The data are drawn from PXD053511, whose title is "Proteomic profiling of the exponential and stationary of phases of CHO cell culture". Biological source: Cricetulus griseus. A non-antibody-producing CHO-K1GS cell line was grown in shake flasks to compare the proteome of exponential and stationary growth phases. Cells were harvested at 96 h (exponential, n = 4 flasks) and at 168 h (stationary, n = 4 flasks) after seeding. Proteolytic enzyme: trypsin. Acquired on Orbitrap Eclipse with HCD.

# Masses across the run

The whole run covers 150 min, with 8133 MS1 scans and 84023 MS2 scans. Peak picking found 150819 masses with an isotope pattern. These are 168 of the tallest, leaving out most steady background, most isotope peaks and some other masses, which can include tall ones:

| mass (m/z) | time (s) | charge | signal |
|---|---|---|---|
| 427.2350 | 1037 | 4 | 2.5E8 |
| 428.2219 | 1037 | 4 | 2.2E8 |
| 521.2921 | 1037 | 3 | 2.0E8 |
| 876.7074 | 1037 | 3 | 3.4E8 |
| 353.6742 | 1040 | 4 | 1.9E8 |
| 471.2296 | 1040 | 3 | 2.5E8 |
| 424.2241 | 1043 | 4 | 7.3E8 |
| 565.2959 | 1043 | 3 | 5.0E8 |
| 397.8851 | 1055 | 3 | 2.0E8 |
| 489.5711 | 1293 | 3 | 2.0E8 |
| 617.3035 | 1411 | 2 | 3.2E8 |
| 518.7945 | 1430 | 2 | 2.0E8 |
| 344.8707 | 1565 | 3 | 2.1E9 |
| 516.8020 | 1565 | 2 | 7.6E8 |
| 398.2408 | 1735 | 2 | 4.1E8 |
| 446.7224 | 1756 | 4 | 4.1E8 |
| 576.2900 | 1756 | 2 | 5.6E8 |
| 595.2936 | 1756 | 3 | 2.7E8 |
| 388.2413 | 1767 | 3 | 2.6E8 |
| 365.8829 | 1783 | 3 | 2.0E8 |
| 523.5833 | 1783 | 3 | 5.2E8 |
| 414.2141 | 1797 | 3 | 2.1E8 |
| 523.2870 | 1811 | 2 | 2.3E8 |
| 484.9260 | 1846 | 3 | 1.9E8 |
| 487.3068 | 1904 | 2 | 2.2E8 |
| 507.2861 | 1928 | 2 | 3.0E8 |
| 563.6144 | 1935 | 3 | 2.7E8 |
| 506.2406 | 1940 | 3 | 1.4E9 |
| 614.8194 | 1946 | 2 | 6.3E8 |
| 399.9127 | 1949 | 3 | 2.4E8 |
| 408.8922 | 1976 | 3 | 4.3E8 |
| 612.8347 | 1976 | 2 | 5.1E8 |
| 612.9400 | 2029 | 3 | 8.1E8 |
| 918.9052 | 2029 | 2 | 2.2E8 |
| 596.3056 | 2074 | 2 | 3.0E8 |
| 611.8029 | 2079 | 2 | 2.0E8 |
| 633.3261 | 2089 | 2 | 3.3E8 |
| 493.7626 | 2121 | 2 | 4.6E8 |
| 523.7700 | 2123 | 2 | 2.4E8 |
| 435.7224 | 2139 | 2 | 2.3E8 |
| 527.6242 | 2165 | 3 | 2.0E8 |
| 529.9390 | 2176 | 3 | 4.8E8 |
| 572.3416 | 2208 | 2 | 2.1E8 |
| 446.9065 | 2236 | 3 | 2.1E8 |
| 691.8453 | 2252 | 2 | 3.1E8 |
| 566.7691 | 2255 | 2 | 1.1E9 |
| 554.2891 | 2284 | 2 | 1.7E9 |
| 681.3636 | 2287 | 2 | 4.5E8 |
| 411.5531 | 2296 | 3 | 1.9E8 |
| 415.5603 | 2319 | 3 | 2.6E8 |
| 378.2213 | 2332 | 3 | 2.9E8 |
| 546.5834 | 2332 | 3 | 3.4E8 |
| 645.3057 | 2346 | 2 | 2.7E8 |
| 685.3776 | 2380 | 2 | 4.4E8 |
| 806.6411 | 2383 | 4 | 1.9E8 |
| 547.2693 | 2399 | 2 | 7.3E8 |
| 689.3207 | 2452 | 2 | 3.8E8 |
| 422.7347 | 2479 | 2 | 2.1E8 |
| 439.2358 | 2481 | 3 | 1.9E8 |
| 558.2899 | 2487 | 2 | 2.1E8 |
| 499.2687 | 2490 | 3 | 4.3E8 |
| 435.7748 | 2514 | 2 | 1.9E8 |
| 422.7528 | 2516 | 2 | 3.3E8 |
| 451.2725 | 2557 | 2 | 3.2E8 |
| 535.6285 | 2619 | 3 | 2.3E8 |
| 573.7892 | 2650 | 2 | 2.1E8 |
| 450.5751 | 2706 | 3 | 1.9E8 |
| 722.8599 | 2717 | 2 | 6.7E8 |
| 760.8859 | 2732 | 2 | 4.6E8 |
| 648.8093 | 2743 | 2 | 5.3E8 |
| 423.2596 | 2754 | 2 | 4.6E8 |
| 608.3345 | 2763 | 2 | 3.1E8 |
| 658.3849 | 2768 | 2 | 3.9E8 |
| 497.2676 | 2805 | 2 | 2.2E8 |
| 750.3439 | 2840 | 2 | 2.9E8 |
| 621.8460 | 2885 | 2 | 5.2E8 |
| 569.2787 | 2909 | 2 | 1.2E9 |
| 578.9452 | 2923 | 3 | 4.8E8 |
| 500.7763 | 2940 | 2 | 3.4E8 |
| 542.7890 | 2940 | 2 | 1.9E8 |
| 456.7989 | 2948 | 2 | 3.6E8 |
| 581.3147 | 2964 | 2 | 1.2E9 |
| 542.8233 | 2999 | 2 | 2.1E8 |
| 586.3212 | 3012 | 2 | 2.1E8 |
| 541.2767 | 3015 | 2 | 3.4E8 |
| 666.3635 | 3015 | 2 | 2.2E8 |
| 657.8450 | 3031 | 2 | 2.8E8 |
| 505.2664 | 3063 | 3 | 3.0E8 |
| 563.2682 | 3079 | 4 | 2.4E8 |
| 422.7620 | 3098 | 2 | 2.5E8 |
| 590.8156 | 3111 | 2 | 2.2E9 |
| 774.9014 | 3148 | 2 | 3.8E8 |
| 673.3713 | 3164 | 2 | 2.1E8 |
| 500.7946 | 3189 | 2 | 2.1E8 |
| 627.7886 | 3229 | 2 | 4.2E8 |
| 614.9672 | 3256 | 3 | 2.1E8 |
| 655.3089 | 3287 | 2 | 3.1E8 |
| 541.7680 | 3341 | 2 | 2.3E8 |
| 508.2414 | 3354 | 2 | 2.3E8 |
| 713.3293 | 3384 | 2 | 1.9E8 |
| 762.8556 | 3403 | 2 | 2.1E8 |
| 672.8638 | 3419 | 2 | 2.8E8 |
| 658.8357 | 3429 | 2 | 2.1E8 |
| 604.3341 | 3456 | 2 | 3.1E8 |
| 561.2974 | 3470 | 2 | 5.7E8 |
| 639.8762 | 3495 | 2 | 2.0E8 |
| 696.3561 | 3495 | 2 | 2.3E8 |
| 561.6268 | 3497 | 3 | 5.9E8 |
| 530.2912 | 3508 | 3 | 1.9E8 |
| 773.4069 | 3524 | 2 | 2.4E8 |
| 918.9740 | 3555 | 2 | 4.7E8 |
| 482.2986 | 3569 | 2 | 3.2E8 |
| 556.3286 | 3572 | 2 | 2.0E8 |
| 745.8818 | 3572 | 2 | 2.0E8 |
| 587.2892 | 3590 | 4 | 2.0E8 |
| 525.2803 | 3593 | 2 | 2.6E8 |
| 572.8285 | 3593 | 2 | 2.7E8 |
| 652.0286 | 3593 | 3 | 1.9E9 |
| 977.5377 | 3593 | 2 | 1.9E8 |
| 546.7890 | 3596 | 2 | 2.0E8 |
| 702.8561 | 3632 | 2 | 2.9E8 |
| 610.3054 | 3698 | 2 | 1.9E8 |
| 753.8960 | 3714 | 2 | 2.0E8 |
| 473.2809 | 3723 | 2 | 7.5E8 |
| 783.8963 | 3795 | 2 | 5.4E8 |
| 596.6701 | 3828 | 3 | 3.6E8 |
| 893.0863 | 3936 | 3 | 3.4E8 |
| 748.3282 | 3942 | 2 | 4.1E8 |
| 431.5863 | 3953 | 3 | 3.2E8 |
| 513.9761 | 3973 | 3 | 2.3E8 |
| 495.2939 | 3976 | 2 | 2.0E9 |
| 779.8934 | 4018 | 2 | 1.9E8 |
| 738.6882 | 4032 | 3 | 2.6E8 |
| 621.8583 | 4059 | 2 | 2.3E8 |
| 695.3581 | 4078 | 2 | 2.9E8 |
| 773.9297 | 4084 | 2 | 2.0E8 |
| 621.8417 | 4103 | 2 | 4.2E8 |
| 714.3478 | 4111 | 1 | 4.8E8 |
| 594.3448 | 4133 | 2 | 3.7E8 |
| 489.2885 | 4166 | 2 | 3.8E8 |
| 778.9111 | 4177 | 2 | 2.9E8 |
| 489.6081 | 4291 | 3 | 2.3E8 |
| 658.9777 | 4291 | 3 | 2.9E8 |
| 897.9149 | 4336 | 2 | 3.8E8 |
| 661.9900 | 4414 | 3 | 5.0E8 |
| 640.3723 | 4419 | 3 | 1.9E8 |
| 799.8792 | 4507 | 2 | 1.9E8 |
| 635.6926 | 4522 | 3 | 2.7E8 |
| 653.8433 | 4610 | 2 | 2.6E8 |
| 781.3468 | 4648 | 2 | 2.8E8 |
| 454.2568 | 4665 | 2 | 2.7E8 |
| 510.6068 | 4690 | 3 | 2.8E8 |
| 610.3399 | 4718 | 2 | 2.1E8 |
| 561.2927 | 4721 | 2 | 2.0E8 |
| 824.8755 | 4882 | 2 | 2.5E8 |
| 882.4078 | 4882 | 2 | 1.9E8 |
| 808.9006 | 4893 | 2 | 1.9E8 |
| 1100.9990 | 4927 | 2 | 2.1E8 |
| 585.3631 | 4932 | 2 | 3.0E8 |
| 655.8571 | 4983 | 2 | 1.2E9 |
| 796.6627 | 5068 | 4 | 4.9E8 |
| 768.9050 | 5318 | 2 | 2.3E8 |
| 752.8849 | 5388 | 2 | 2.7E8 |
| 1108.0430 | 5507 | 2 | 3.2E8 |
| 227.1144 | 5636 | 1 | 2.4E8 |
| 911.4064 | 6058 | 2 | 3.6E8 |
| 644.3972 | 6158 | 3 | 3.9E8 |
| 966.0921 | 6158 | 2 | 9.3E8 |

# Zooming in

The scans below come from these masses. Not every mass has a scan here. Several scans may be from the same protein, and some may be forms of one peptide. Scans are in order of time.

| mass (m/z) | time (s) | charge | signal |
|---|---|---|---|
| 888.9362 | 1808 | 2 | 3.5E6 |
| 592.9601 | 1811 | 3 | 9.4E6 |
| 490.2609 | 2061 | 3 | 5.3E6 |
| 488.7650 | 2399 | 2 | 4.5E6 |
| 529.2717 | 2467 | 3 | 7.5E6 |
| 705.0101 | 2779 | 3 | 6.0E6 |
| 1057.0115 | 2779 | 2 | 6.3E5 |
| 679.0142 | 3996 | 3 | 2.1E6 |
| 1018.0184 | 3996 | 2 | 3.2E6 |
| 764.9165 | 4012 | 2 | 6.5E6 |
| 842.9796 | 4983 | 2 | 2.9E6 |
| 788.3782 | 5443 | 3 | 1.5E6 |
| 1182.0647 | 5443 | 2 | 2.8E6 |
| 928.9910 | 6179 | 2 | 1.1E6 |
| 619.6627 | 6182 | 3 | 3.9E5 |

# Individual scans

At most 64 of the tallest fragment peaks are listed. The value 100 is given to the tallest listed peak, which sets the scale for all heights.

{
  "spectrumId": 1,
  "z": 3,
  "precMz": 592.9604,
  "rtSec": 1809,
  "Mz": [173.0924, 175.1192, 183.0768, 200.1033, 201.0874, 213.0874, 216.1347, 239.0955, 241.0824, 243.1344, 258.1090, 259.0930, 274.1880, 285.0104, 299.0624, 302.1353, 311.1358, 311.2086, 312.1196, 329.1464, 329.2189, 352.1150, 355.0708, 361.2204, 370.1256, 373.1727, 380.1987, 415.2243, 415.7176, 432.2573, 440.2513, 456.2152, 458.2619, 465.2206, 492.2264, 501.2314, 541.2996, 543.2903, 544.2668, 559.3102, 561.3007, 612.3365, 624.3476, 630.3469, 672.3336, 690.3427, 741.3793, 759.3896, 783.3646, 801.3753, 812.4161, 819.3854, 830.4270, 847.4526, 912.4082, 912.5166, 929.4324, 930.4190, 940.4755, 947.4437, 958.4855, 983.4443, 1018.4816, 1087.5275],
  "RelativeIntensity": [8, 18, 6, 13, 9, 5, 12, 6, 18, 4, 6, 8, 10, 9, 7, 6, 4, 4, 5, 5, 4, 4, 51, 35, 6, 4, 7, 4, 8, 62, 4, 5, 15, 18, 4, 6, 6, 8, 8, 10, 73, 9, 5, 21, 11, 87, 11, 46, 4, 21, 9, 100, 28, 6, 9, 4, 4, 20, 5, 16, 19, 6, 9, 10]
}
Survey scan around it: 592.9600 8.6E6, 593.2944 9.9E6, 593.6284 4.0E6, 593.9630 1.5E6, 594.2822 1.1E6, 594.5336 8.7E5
Fragment annotation: {"175.1192": "y1", "274.1880": "y2", "361.2204": "y3", "432.2573": "y4", "561.3007": "y5", "690.3427": "y6", "819.3854": "y7", "947.4437": "y8", "1018.4816": "y9", "216.1347": "b2", "329.2189": "b3", "458.2619": "b4", "559.3102": "b5", "630.3469": "b6", "759.3896": "b7", "380.1987": "b7++", "830.4270": "b8", "415.7176": "b8++", "958.4855": "b9", "1087.5275": "b10", "544.2668": "b10++", "543.2903": "y5-H2O", "672.3336": "y6-H2O", "801.3753": "y7-H2O", "929.4324": "y8-H2O", "930.4190": "y8-NH3", "465.2206": "y8-H2O++", "501.2314": "y9-NH3++", "311.2086": "b3-H2O", "440.2513": "b4-H2O", "541.2996": "b5-H2O", "612.3365": "b6-H2O", "741.3793": "b7-H2O", "812.4161": "b8-H2O", "940.4755": "b9-H2O", "173.0924": "internal TA", "183.0768": "internal AE-H2O", "200.1033": "internal AQ", "201.0874": "internal AE", "241.0824": "internal EE-H2O", "243.1344": "internal LE", "258.1090": "internal QE", "259.0930": "internal EE", "302.1353": "internal ETA", "311.1358": "internal EAQ-H2O", "329.1464": "internal EAQ", "373.1727": "internal TAEA"}
Top hit: SKLETAEAQEEEASVR (confident)
From: WD repeat-containing protein 46 (Wdr46, A0A9J7J6X9)

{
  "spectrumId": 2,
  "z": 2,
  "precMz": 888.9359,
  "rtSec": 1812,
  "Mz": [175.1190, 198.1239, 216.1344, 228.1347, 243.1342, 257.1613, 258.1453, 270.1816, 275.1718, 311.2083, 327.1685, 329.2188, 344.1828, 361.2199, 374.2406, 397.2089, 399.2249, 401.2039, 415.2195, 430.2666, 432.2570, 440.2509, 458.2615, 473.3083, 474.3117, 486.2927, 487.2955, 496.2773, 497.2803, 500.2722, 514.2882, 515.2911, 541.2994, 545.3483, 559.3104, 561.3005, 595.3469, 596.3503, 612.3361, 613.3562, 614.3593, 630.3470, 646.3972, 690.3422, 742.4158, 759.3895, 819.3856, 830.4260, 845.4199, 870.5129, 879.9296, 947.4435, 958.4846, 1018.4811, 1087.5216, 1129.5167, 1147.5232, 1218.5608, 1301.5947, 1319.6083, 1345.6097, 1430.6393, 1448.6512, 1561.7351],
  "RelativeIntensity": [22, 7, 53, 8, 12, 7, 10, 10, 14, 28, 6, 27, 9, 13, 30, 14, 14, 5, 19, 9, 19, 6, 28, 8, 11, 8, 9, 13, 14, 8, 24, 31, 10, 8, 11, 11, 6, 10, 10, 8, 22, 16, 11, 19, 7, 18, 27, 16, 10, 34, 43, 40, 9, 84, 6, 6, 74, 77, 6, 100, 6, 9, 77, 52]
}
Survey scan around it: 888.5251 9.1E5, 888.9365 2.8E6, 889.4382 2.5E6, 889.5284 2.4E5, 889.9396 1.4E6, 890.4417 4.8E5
Same neutral mass as scan 1, at another charge and at about the same time. Shared peaks include scan 1's y1, y3, y4, y5, y6, y7, y8 and y9.
Fragment annotation: {"175.1190": "y1", "361.2199": "y3", "432.2570": "y4", "561.3005": "y5", "690.3422": "y6", "819.3856": "y7", "947.4435": "y8", "1018.4811": "y9", "1147.5232": "y10", "1218.5608": "y11", "1319.6083": "y12", "1448.6512": "y13", "1561.7351": "y14", "845.4199": "y15++", "216.1344": "b2", "329.2188": "b3", "458.2615": "b4", "559.3104": "b5", "630.3470": "b6", "759.3895": "b7", "830.4260": "b8", "958.4846": "b9", "1087.5216": "b10", "1345.6097": "b12", "257.1613": "y2-NH3", "1129.5167": "y10-H2O", "1301.5947": "y12-H2O", "1430.6393": "y13-H2O", "198.1239": "b2-H2O", "311.2083": "b3-H2O", "440.2509": "b4-H2O", "541.2994": "b5-H2O", "612.3361": "b6-H2O", "430.2666": "a4", "879.9296": "parent-H2O++", "243.1342": "internal LE", "258.1453": "internal ASV", "344.1828": "internal LET", "415.2195": "internal LETA"}
Top hit: SKLETAEAQEEEASVR (confident)
From: WD repeat-containing protein 46 (Wdr46, A0A9J7J6X9)

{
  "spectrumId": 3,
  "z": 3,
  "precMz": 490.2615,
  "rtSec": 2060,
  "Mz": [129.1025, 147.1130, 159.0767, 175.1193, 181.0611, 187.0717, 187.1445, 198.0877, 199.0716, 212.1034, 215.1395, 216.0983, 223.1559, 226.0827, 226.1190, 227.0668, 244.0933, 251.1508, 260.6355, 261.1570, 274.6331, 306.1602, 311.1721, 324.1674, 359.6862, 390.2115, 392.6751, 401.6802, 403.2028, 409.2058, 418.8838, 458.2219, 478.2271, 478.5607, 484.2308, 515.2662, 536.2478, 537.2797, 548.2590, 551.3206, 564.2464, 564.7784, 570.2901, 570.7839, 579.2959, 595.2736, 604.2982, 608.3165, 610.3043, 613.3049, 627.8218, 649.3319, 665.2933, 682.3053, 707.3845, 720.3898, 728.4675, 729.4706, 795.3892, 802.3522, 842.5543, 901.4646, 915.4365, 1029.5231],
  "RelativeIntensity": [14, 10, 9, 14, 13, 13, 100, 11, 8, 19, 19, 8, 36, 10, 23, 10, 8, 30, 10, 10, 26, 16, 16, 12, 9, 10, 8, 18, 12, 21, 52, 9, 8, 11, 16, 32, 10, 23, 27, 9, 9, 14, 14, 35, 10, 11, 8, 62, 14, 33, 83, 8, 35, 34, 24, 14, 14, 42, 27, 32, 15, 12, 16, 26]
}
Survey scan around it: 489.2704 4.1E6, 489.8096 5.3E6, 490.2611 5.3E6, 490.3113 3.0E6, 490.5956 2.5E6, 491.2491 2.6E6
Fragment annotation: {"175.1193": "y1", "390.2115": "y3", "537.2797": "y4", "608.3165": "y5", "707.3845": "y6", "901.4646": "y8", "1029.5231": "y10", "515.2662": "y10++", "579.2959": "y11++", "627.8218": "y12++", "418.8838": "y12+++", "215.1395": "b2", "570.2901": "y11-H2O++", "570.7839": "y11-NH3++", "187.1445": "a2", "548.2590": "internal PQGAGH"}
Top hit: TLPQGAGHVAFSQR (confident)
From: WD repeat-containing protein 46 (Wdr46, A0A9J7J6X9)
Looks chimeric with: QDPNVLHTEEMR, 3+, precursor 490.23. Ions: b2 244.0933, y2 306.1602, y4 564.2464, y5 665.2933, y6 802.3522, y7 915.4365

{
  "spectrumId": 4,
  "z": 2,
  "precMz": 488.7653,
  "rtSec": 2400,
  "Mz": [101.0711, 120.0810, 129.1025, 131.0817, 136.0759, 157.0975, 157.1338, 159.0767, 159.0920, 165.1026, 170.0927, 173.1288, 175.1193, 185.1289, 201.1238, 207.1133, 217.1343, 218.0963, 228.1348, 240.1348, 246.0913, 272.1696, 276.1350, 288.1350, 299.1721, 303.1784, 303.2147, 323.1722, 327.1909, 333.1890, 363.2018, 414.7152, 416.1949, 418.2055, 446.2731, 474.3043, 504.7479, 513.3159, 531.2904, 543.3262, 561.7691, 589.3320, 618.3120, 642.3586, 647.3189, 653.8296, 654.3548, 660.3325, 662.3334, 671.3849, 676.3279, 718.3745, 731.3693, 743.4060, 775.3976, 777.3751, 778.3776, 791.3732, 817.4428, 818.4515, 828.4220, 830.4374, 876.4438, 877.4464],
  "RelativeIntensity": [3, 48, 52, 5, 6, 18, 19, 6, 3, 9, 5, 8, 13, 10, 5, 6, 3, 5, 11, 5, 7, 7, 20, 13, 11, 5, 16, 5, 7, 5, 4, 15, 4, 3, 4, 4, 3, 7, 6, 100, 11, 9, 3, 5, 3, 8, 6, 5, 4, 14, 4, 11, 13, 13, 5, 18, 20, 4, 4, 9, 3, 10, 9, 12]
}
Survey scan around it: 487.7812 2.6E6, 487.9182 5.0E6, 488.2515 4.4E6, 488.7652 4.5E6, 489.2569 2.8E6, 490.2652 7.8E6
Fragment annotation: {"175.1193": "y1", "333.1890": "y3", "446.2731": "y4", "543.3262": "y5", "272.1696": "y5++", "671.3849": "y6", "818.4515": "y7", "159.0767": "b2", "731.3693": "b7", "654.3548": "y6-NH3", "327.1909": "y6-H2O++", "288.1350": "b3-H2O", "416.1949": "b4-H2O", "131.0817": "a2", "101.0711": "immonium Q", "120.0810": "immonium F"}
Top hit: GTFQPLSAR (confident)
From: WD repeat-containing protein 46 (Wdr46, A0A9J7J6X9)
Looks chimeric with: GVAINMVTEEDKR, 3+, precursor 487.92. Ions: b2 157.0975, b3 228.1348, y2 303.2147, y5 676.3279, y6 777.3751, y7 876.4438

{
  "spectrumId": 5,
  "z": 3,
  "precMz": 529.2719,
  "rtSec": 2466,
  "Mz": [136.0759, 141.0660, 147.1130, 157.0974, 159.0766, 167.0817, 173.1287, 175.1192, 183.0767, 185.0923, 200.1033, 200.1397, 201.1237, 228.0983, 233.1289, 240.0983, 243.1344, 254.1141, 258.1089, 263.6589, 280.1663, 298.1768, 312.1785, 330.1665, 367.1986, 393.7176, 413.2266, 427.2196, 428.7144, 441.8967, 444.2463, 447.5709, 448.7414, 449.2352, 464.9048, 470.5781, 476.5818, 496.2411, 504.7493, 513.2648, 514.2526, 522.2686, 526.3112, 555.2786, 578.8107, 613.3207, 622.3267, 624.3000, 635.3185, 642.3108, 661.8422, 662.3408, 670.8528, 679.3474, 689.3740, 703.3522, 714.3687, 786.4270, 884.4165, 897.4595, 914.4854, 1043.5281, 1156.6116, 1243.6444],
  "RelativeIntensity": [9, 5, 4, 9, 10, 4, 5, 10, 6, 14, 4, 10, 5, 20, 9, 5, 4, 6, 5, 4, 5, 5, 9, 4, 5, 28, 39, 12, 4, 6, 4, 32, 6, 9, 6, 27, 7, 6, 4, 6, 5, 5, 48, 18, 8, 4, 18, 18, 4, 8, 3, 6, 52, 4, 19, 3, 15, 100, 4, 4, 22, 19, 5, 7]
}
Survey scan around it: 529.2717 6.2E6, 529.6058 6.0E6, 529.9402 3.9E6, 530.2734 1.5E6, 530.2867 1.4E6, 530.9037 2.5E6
Fragment annotation: {"175.1192": "y1", "312.1785": "y2", "413.2266": "y3", "526.3112": "y4", "263.6589": "y4++", "689.3740": "y5", "786.4270": "y6", "393.7176": "y6++", "914.4854": "y7", "1043.5281": "y8", "522.2686": "y8++", "1156.6116": "y9", "578.8107": "y9++", "1243.6444": "y10", "622.3267": "y10++", "670.8528": "y11++", "447.5709": "y11+++", "714.3687": "y12++", "476.5818": "y12+++", "159.0766": "b2", "897.4595": "y7-NH3", "448.7414": "y7-H2O++", "449.2352": "y7-NH3++", "513.2648": "y8-H2O++", "613.3207": "y10-H2O++", "661.8422": "y11-H2O++", "662.3408": "y11-NH3++", "141.0660": "b2-H2O", "228.0983": "b3-H2O", "157.0974": "internal SP-CO", "167.0817": "internal SP-H2O", "173.1287": "internal SL-CO", "185.0923": "internal SP", "201.1237": "internal SL", "240.0983": "internal EQ-H2O", "243.1344": "internal LE", "258.1089": "internal EQ", "280.1663": "internal PSL-H2O", "298.1768": "internal PSL", "330.1665": "internal SLE", "427.2196": "internal PSLE", "555.2786": "internal PSLEQ", "136.0759": "immonium Y"}
Top hit: ASSPSLEQPYLTHR (confident)
From: WD repeat-containing protein 46 (Wdr46, A0A9J7J6X9)

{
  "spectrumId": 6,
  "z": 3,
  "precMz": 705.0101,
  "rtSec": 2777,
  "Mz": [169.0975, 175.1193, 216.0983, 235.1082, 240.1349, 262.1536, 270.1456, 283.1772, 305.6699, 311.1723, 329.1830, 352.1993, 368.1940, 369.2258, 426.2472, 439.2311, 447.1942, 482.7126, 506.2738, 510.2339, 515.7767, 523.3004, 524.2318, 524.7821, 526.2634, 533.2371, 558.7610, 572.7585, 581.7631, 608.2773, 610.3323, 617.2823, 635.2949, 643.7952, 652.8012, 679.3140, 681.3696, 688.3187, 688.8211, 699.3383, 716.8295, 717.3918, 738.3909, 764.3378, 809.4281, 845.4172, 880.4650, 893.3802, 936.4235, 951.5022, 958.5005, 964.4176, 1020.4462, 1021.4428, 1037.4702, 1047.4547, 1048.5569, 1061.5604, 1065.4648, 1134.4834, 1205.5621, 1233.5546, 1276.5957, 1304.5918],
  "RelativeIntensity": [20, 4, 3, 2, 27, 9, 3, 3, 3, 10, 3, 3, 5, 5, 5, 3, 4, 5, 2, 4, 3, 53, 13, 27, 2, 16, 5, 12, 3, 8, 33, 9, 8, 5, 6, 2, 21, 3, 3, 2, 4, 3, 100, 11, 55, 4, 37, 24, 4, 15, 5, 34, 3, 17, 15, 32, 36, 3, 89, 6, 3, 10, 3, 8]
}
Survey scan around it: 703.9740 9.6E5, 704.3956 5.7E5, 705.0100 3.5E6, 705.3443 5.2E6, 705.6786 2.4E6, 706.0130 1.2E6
Fragment annotation: {"175.1193": "y1", "369.2258": "y3", "426.2472": "y4", "523.3004": "y5", "262.1536": "y5++", "610.3323": "y6", "305.6699": "y6++", "681.3696": "y7", "738.3909": "y8", "809.4281": "y9", "880.4650": "y10", "951.5022": "y11", "1048.5569": "y12", "524.7821": "y12++", "635.2949": "b4", "764.3378": "b5", "893.3802": "b6", "447.1942": "b6++", "964.4176": "b7", "482.7126": "b7++", "1065.4648": "b8", "533.2371": "b8++", "581.7631": "b9++", "1233.5546": "b10", "617.2823": "b10++", "1304.5918": "b11", "652.8012": "b11++", "688.3187": "b12++", "716.8295": "b13++", "352.1993": "y3-NH3", "506.2738": "y5-NH3", "515.7767": "y12-H2O++", "1047.4547": "b8-H2O", "524.2318": "b8-H2O++", "572.7585": "b9-H2O++", "608.2773": "b10-H2O++", "643.7952": "b11-H2O++", "679.3140": "b12-H2O++", "936.4235": "a7", "1037.4702": "a8", "1205.5621": "a10", "1276.5957": "a11", "699.3383": "parent-NH3+++", "169.0975": "internal PA", "216.0983": "internal GAS", "240.1349": "internal PAA", "270.1456": "internal ATP", "311.1723": "internal PAAA", "368.1940": "internal PAAAG", "439.2311": "internal PAAAGA", "688.8211": "b12++ iso1"}
Top hit: RYWEEEATPAAAGASPGPPR (confident)
From: WD repeat-containing protein 46 (Wdr46, A0A9J7J6X9)

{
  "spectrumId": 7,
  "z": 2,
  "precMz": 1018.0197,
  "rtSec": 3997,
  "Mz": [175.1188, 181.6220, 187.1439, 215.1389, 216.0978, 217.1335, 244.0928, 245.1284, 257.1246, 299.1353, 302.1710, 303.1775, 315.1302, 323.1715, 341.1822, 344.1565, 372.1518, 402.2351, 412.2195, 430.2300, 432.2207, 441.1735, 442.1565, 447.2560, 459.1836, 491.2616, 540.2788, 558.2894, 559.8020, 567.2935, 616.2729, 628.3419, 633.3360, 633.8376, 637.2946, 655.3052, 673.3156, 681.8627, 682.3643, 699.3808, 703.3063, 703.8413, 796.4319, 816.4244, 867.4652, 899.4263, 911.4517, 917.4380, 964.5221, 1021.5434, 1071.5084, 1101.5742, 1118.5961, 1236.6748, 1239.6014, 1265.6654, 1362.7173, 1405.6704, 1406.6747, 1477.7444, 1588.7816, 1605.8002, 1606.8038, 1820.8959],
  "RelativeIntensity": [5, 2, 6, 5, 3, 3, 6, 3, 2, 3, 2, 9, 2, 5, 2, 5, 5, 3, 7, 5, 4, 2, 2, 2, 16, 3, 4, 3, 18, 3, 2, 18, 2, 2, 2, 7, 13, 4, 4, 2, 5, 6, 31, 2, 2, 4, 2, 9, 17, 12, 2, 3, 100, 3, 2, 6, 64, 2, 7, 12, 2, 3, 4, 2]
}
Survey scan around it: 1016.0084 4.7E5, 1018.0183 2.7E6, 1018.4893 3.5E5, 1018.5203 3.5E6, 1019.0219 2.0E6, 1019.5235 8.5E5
Fragment annotation: {"175.1188": "y1", "303.1775": "y3", "432.2207": "y4", "628.3419": "y6", "699.3808": "y7", "796.4319": "y8", "867.4652": "y9", "964.5221": "y10", "1021.5434": "y11", "1118.5961": "y12", "559.8020": "y12++", "1265.6654": "y13", "633.3360": "y13++", "1362.7173": "y14", "681.8627": "y14++", "1477.7444": "y15", "1605.8002": "y16", "1820.8959": "y19", "215.1389": "b2", "302.1710": "b3", "430.2300": "b5", "558.2894": "b6", "673.3156": "b7", "917.4380": "b9", "1071.5084": "b11", "1239.6014": "b13", "1101.5742": "y12-NH3", "1588.7816": "y16-NH3", "341.1822": "b4-H2O", "412.2195": "b5-H2O", "540.2788": "b6-H2O", "655.3052": "b7-H2O", "899.4263": "b9-H2O", "187.1439": "a2", "402.2351": "a5", "216.0978": "internal SGA", "217.1335": "internal PF-CO", "244.0928": "internal QD", "245.1284": "internal PF", "257.1246": "internal GAQ", "315.1302": "internal AQD", "323.1715": "internal PGPA", "344.1565": "internal SGAQ", "372.1518": "internal GAQD", "491.2616": "internal PGPAPA", "567.2935": "internal PFPGPA", "633.8376": "y13++ iso1", "682.3643": "y14++ iso1", "1606.8038": "y16 iso1"}
Top hit: TLSGAQDPFPGPAPAPVEGAR (confident)
From: WD repeat-containing protein 46 (Wdr46, A0A9J7J6X9)

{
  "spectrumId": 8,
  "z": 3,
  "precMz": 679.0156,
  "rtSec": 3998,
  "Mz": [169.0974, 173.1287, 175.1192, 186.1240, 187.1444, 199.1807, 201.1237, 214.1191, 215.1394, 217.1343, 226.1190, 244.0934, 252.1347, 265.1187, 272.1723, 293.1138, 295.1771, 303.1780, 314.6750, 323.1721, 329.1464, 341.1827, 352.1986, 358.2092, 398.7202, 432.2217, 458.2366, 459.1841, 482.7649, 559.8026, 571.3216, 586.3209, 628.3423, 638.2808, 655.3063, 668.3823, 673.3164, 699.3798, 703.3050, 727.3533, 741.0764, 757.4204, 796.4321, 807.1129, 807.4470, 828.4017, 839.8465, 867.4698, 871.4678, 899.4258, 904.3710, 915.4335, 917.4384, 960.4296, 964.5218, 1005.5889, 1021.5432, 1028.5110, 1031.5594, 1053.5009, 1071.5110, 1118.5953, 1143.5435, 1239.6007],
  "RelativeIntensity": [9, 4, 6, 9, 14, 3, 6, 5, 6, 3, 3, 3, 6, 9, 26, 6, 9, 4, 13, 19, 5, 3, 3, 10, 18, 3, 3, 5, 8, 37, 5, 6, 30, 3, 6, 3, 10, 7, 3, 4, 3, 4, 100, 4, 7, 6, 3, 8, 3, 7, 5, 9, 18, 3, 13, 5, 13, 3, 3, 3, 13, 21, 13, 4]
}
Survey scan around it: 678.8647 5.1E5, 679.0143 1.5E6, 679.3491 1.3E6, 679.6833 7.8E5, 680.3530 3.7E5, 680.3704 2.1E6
The same neutral mass as scan 7, in a different charge state and at about the same time. Recurring here: scan 7's y6, y7, y8, y9, y10, y11, y12 and y12++.
Fragment annotation: {"175.1192": "y1", "303.1780": "y3", "432.2217": "y4", "628.3423": "y6", "314.6750": "y6++", "699.3798": "y7", "796.4321": "y8", "398.7202": "y8++", "867.4698": "y9", "964.5218": "y10", "482.7649": "y10++", "1021.5432": "y11", "1118.5953": "y12", "559.8026": "y12++", "215.1394": "b2", "673.3164": "b7", "917.4384": "b9", "1071.5110": "b11", "1239.6007": "b13", "341.1827": "b4-H2O", "655.3063": "b7-H2O", "899.4258": "b9-H2O", "1053.5009": "b11-H2O", "187.1444": "a2", "169.0974": "internal PA", "173.1287": "internal LS-CO", "201.1237": "internal LS", "226.1190": "internal GPA", "244.0934": "internal QD", "252.1347": "internal PGP", "323.1721": "internal PGPA"}
Top hit: TLSGAQDPFPGPAPAPVEGAR (confident)
From: WD repeat-containing protein 46 (Wdr46, A0A9J7J6X9)
Looks chimeric with: HNNDTQHIWESDSNEFSVIADPR, 4+, precursor 678.56. Ions: y2 272.1723, y4 458.2366, y5 571.3216, y7 757.4204, b8 960.4296

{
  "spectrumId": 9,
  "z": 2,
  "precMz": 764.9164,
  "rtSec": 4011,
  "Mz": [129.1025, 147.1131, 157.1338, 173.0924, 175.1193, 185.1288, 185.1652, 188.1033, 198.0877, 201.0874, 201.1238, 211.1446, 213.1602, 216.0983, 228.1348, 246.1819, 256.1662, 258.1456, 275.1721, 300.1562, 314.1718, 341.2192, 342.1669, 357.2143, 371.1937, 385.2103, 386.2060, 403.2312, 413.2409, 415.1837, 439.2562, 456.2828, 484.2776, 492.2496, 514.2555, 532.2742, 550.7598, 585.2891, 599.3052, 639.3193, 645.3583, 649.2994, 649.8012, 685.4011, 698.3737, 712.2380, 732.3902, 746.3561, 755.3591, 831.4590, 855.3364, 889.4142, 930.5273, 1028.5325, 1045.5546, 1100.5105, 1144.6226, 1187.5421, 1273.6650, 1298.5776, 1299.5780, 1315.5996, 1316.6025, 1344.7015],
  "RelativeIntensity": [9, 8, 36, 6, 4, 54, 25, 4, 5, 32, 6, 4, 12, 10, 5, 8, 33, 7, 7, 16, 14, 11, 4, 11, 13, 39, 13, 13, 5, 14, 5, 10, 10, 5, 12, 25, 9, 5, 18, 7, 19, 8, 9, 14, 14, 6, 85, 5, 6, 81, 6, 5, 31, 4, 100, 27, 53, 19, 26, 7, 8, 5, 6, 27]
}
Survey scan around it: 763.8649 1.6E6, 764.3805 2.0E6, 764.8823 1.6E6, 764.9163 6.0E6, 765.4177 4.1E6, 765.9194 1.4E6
Fragment annotation: {"147.1131": "y1", "275.1721": "y2", "403.2312": "y3", "532.2742": "y4", "645.3583": "y5", "732.3902": "y6", "831.4590": "y7", "930.5273": "y8", "1045.5546": "y9", "1144.6226": "y10", "1273.6650": "y11", "1344.7015": "y12", "185.1288": "b2", "256.1662": "b3", "385.2103": "b4", "484.2776": "b5", "599.3052": "b6", "698.3737": "b7", "129.1025": "y1-H2O", "258.1456": "y2-NH3", "386.2060": "y3-NH3", "1028.5325": "y9-NH3", "157.1338": "a2", "357.2143": "a4", "456.2828": "a5", "173.0924": "internal AE-CO", "201.0874": "internal AE", "201.1238": "internal SL", "300.1562": "internal AEV", "314.1718": "internal LAE", "371.1937": "internal LEQ", "413.2409": "internal LAEV", "415.1837": "internal AEVD"}
Top hit: ALAEVDVVSLEQQK (confident)
From: WD repeat-containing protein 46 (Wdr46, A0A9J7J6X9)

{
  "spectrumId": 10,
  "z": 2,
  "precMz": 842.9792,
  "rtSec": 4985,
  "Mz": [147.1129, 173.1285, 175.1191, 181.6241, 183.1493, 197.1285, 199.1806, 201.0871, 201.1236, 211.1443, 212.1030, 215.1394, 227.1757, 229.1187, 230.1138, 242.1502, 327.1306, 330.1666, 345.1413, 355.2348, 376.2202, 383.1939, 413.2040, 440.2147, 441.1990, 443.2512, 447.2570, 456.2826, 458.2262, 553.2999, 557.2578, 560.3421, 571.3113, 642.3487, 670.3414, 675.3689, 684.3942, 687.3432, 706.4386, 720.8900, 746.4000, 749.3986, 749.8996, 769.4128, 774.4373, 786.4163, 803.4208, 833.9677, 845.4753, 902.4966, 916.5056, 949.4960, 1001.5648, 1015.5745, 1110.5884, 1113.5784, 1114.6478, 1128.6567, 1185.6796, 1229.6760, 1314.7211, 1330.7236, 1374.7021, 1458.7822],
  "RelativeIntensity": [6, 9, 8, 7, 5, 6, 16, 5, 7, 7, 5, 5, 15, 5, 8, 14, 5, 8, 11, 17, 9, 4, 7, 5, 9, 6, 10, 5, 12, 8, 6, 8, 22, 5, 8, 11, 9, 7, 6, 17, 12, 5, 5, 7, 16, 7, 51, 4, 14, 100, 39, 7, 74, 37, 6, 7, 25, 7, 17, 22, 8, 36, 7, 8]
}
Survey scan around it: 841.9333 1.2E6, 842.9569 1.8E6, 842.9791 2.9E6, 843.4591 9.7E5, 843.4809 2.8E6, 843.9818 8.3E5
Fragment annotation: {"147.1129": "y1", "376.2202": "y4", "447.2570": "y5", "560.3421": "y6", "675.3689": "y7", "774.4373": "y8", "845.4753": "y9", "902.4966": "y10", "1001.5648": "y11", "1114.6478": "y12", "1229.6760": "y13", "1330.7236": "y14", "1458.7822": "y15", "227.1757": "b2", "355.2348": "b3", "456.2826": "b4", "571.3113": "b5", "684.3942": "b6", "201.1236": "y2-NH3", "720.8900": "y15-H2O++", "553.2999": "b5-H2O", "199.1806": "a2", "833.9677": "parent-H2O++", "212.1030": "internal QT-H2O", "229.1187": "internal DI", "230.1138": "internal QT", "242.1502": "internal LQ", "327.1306": "internal QTD-H2O", "330.1666": "internal TDI", "345.1413": "internal QTD", "458.2262": "internal LQTD"}
Top hit: ILQTDIVGAVDIASAAK (confident)
From: WD repeat-containing protein 46 (Wdr46, A0A9J7J6X9)

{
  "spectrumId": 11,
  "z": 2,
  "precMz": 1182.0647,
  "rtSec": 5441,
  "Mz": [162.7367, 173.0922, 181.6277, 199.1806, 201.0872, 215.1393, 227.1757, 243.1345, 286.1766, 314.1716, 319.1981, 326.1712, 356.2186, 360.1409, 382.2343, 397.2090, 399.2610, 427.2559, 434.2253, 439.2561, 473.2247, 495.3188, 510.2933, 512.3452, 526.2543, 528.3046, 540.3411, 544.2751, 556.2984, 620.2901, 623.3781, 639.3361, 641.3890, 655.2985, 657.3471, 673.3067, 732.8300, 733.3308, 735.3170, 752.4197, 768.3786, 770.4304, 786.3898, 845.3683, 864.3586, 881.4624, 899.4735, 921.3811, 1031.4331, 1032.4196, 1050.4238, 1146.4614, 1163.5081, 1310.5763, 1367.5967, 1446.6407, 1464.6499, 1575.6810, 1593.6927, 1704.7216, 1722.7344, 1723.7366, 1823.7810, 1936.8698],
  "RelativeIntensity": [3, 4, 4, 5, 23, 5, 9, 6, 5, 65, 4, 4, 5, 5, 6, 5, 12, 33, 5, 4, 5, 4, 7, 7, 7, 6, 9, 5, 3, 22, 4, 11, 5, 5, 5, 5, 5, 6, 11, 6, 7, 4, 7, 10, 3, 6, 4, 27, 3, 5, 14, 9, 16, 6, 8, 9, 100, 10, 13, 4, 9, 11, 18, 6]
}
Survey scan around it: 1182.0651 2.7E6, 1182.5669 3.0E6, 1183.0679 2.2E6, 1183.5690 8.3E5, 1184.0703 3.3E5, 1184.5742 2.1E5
Fragment annotation: {"319.1981": "y3", "434.2253": "y4", "620.2901": "y6", "735.3170": "y7", "864.3586": "y8", "921.3811": "y9", "1050.4238": "y10", "1163.5081": "y11", "1310.5763": "y12", "1367.5967": "y13", "1464.6499": "y14", "732.8300": "y14++", "1593.6927": "y15", "1722.7344": "y16", "1823.7810": "y17", "1936.8698": "y18", "201.0872": "b2", "314.1716": "b3", "427.2559": "b4", "540.3411": "b5", "641.3890": "b6", "770.4304": "b7", "899.4735": "b8", "1032.4196": "y10-H2O", "1446.6407": "y14-H2O", "1575.6810": "y15-H2O", "1704.7216": "y16-H2O", "623.3781": "b6-H2O", "752.4197": "b7-H2O", "881.4624": "b8-H2O", "173.0922": "a2", "286.1766": "a3", "399.2610": "a4", "512.3452": "a5", "199.1806": "internal LL-CO", "215.1393": "internal LT", "227.1757": "internal LL", "243.1345": "internal EL", "356.2186": "internal ELL", "360.1409": "internal TEE", "473.2247": "internal LTEE", "544.2751": "internal PGFLE", "733.3308": "y14++ iso1", "1723.7366": "y16 iso1"}
Top hit: AELLLTEEPGFLEGEDGEDTAK (confident)
From: WD repeat-containing protein 46 (Wdr46, A0A9J7J6X9)

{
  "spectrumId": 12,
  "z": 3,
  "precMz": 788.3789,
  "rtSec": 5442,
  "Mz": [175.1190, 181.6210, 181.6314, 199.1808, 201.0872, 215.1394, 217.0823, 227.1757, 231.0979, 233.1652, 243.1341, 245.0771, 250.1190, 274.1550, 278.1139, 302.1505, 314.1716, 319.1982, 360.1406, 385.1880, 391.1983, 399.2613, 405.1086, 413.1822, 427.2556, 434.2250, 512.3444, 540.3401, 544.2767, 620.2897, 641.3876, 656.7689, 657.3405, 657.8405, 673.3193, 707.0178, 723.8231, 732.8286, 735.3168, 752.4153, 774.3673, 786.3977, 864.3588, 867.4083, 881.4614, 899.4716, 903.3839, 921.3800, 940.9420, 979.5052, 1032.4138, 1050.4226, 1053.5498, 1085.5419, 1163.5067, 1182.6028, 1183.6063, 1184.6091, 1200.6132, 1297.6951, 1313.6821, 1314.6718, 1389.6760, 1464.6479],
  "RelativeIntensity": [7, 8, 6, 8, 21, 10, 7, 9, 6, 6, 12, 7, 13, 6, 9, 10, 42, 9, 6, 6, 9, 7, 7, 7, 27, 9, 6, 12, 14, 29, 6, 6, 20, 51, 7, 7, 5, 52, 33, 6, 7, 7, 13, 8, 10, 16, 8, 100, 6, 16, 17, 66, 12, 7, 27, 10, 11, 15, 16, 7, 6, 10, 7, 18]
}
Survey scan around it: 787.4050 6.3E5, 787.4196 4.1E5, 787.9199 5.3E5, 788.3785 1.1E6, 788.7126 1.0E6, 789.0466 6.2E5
Same neutral mass as scan 11, at another charge and at about the same time. Recurring here: scan 11's y6, y7, y8, y9, y10, y11, y14 and y14++.
Fragment annotation: {"319.1982": "y3", "434.2250": "y4", "620.2897": "y6", "735.3168": "y7", "864.3588": "y8", "921.3800": "y9", "1050.4226": "y10", "1163.5067": "y11", "1464.6479": "y14", "732.8286": "y14++", "201.0872": "b2", "314.1716": "b3", "427.2556": "b4", "540.3401": "b5", "641.3876": "b6", "899.4716": "b8", "1053.5498": "b10", "1200.6132": "b11", "1032.4138": "y10-H2O", "723.8231": "y14-H2O++", "752.4153": "b7-H2O", "881.4614": "b8-H2O", "1182.6028": "b11-H2O", "399.2613": "a4", "512.3444": "a5", "199.1808": "internal LL-CO", "215.1394": "internal LT", "217.0823": "internal DT", "227.1757": "internal LL", "231.0979": "internal TE", "243.1341": "internal EL", "245.0771": "internal ED", "302.1505": "internal PGF", "360.1406": "internal TEE", "544.2767": "internal PGFLE", "1183.6063": "b11-H2O iso1", "1184.6091": "b11-H2O iso2"}
Top hit: AELLLTEEPGFLEGEDGEDTAK (confident)
From: WD repeat-containing protein 46 (Wdr46, A0A9J7J6X9)

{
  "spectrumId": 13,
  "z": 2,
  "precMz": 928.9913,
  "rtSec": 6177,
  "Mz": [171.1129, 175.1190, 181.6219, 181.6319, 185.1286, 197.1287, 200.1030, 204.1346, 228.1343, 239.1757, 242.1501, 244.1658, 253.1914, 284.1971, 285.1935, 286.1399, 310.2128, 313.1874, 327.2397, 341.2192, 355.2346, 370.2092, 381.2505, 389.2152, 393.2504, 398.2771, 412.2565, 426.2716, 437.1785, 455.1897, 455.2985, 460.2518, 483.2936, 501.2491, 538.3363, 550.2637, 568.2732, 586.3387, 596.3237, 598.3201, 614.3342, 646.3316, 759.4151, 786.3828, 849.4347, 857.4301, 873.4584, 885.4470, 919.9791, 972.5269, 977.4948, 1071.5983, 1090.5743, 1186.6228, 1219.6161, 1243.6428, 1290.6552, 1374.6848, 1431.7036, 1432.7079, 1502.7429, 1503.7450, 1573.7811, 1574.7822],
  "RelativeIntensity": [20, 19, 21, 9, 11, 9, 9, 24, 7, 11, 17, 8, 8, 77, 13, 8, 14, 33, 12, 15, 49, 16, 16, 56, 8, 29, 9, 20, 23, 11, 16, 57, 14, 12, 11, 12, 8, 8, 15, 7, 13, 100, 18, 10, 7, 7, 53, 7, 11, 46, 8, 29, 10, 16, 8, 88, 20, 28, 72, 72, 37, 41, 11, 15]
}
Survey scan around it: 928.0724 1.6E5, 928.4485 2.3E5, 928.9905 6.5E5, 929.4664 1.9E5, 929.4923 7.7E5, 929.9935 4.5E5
Fragment annotation: {"204.1346": "y2", "389.2152": "y4", "460.2518": "y5", "646.3316": "y6", "759.4151": "y7", "873.4584": "y8", "972.5269": "y9", "1071.5983": "y10", "1186.6228": "y11", "1243.6428": "y12", "1374.6848": "y13", "1431.7036": "y14", "1502.7429": "y15", "1573.7811": "y16", "171.1129": "b2", "284.1971": "b3", "355.2346": "b4", "426.2716": "b5", "483.2936": "b6", "614.3342": "b7", "786.3828": "b9", "885.4470": "b10", "596.3237": "b7-H2O", "327.2397": "a4", "398.2771": "a5", "455.2985": "a6", "586.3387": "a7", "919.9791": "parent-H2O++", "185.1286": "internal LA", "200.1030": "internal AAG", "228.1343": "internal NI", "313.1874": "internal VVN", "1432.7079": "y14 iso1", "1503.7450": "y15 iso1", "1574.7822": "y16 iso1"}
Top hit: GLLAAGMGDVVNIWAGQGK (confident)
From: WD repeat-containing protein 46 (Wdr46, A0A9J7J6X9)

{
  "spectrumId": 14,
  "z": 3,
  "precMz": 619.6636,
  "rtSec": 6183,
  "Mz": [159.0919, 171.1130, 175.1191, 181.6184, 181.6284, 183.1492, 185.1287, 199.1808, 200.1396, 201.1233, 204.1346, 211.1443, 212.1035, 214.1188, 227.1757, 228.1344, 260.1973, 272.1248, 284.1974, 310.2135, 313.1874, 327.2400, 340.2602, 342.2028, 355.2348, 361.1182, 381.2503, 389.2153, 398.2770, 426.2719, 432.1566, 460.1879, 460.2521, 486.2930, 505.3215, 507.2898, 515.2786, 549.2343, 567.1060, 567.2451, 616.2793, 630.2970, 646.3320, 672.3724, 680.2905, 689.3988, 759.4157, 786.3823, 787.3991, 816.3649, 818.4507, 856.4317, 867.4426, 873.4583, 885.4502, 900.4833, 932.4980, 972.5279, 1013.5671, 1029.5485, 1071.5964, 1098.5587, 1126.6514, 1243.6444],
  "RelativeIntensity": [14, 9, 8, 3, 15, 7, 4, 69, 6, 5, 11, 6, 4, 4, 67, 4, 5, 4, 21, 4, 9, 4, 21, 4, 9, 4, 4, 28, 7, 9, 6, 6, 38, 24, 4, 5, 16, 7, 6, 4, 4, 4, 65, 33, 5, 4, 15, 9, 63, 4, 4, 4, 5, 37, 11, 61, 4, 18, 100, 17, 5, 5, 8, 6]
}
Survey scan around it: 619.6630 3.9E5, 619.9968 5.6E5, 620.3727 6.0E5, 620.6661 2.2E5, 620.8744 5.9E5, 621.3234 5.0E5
Same neutral mass as scan 13, at another charge and at about the same time. Recurring here: that scan's y4, y5, y6, y7, y8, y9, y10 and y12.
Fragment annotation: {"204.1346": "y2", "389.2153": "y4", "460.2521": "y5", "646.3320": "y6", "759.4157": "y7", "873.4583": "y8", "972.5279": "y9", "1071.5964": "y10", "1243.6444": "y12", "787.3991": "y16++", "900.4833": "y18++", "171.1130": "b2", "284.1974": "b3", "355.2348": "b4", "426.2719": "b5", "786.3823": "b9", "885.4502": "b10", "1098.5587": "b12", "856.4317": "y8-NH3", "867.4426": "b10-H2O", "327.2400": "a4", "398.2770": "a5", "185.1287": "internal LA", "200.1396": "internal NI-CO", "214.1188": "internal VN", "228.1344": "internal NI", "272.1248": "internal GDV", "313.1874": "internal VVN", "361.1182": "internal GMGD", "159.0919": "immonium W"}
Top hit: GLLAAGMGDVVNIWAGQGK (confident)
From: WD repeat-containing protein 46 (Wdr46, A0A9J7J6X9)
Looks chimeric with: LLLIDWPELK, 2+, precursor 620.37. Ions: b2 227.1757, y2 260.1973, b3 340.2602, y4 486.2930, y5 672.3724, y8 1013.5671, y9 1126.6514

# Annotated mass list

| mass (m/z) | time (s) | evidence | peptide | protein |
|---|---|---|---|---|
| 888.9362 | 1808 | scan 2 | SKLETAEAQEEEASVR | Wdr46 |
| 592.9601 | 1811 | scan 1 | SKLETAEAQEEEASVR | Wdr46 |
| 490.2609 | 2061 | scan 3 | TLPQGAGHVAFSQR | Wdr46 |
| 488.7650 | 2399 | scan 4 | GTFQPLSAR | Wdr46 |
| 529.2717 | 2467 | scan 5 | ASSPSLEQPYLTHR | Wdr46 |
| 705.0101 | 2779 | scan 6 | RYWEEEATPAAAGASPGPPR | Wdr46 |
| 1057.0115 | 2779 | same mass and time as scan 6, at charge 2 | RYWEEEATPAAAGASPGPPR | Wdr46 |
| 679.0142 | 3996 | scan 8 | TLSGAQDPFPGPAPAPVEGAR | Wdr46 |
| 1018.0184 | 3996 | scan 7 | TLSGAQDPFPGPAPAPVEGAR | Wdr46 |
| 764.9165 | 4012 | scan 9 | ALAEVDVVSLEQQK | Wdr46 |
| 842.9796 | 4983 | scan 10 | ILQTDIVGAVDIASAAK | Wdr46 |
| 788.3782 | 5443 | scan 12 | AELLLTEEPGFLEGEDGEDTAK | Wdr46 |
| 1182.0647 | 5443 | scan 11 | AELLLTEEPGFLEGEDGEDTAK | Wdr46 |
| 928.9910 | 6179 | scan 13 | GLLAAGMGDVVNIWAGQGK | Wdr46 |
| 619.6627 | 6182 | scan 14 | GLLAAGMGDVVNIWAGQGK | Wdr46 |

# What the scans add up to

- Scans 1, 2, 3, 4, 5, 6, 7, 8, 9, 10, 11, 12, 13 and 14: 10 peptides of WD repeat-containing protein 46 (Wdr46, A0A9J7J6X9). These scans cover residues 27-46, 90-110, 130-145, 149-187, 390-445 and 520-533 of its 611 residues.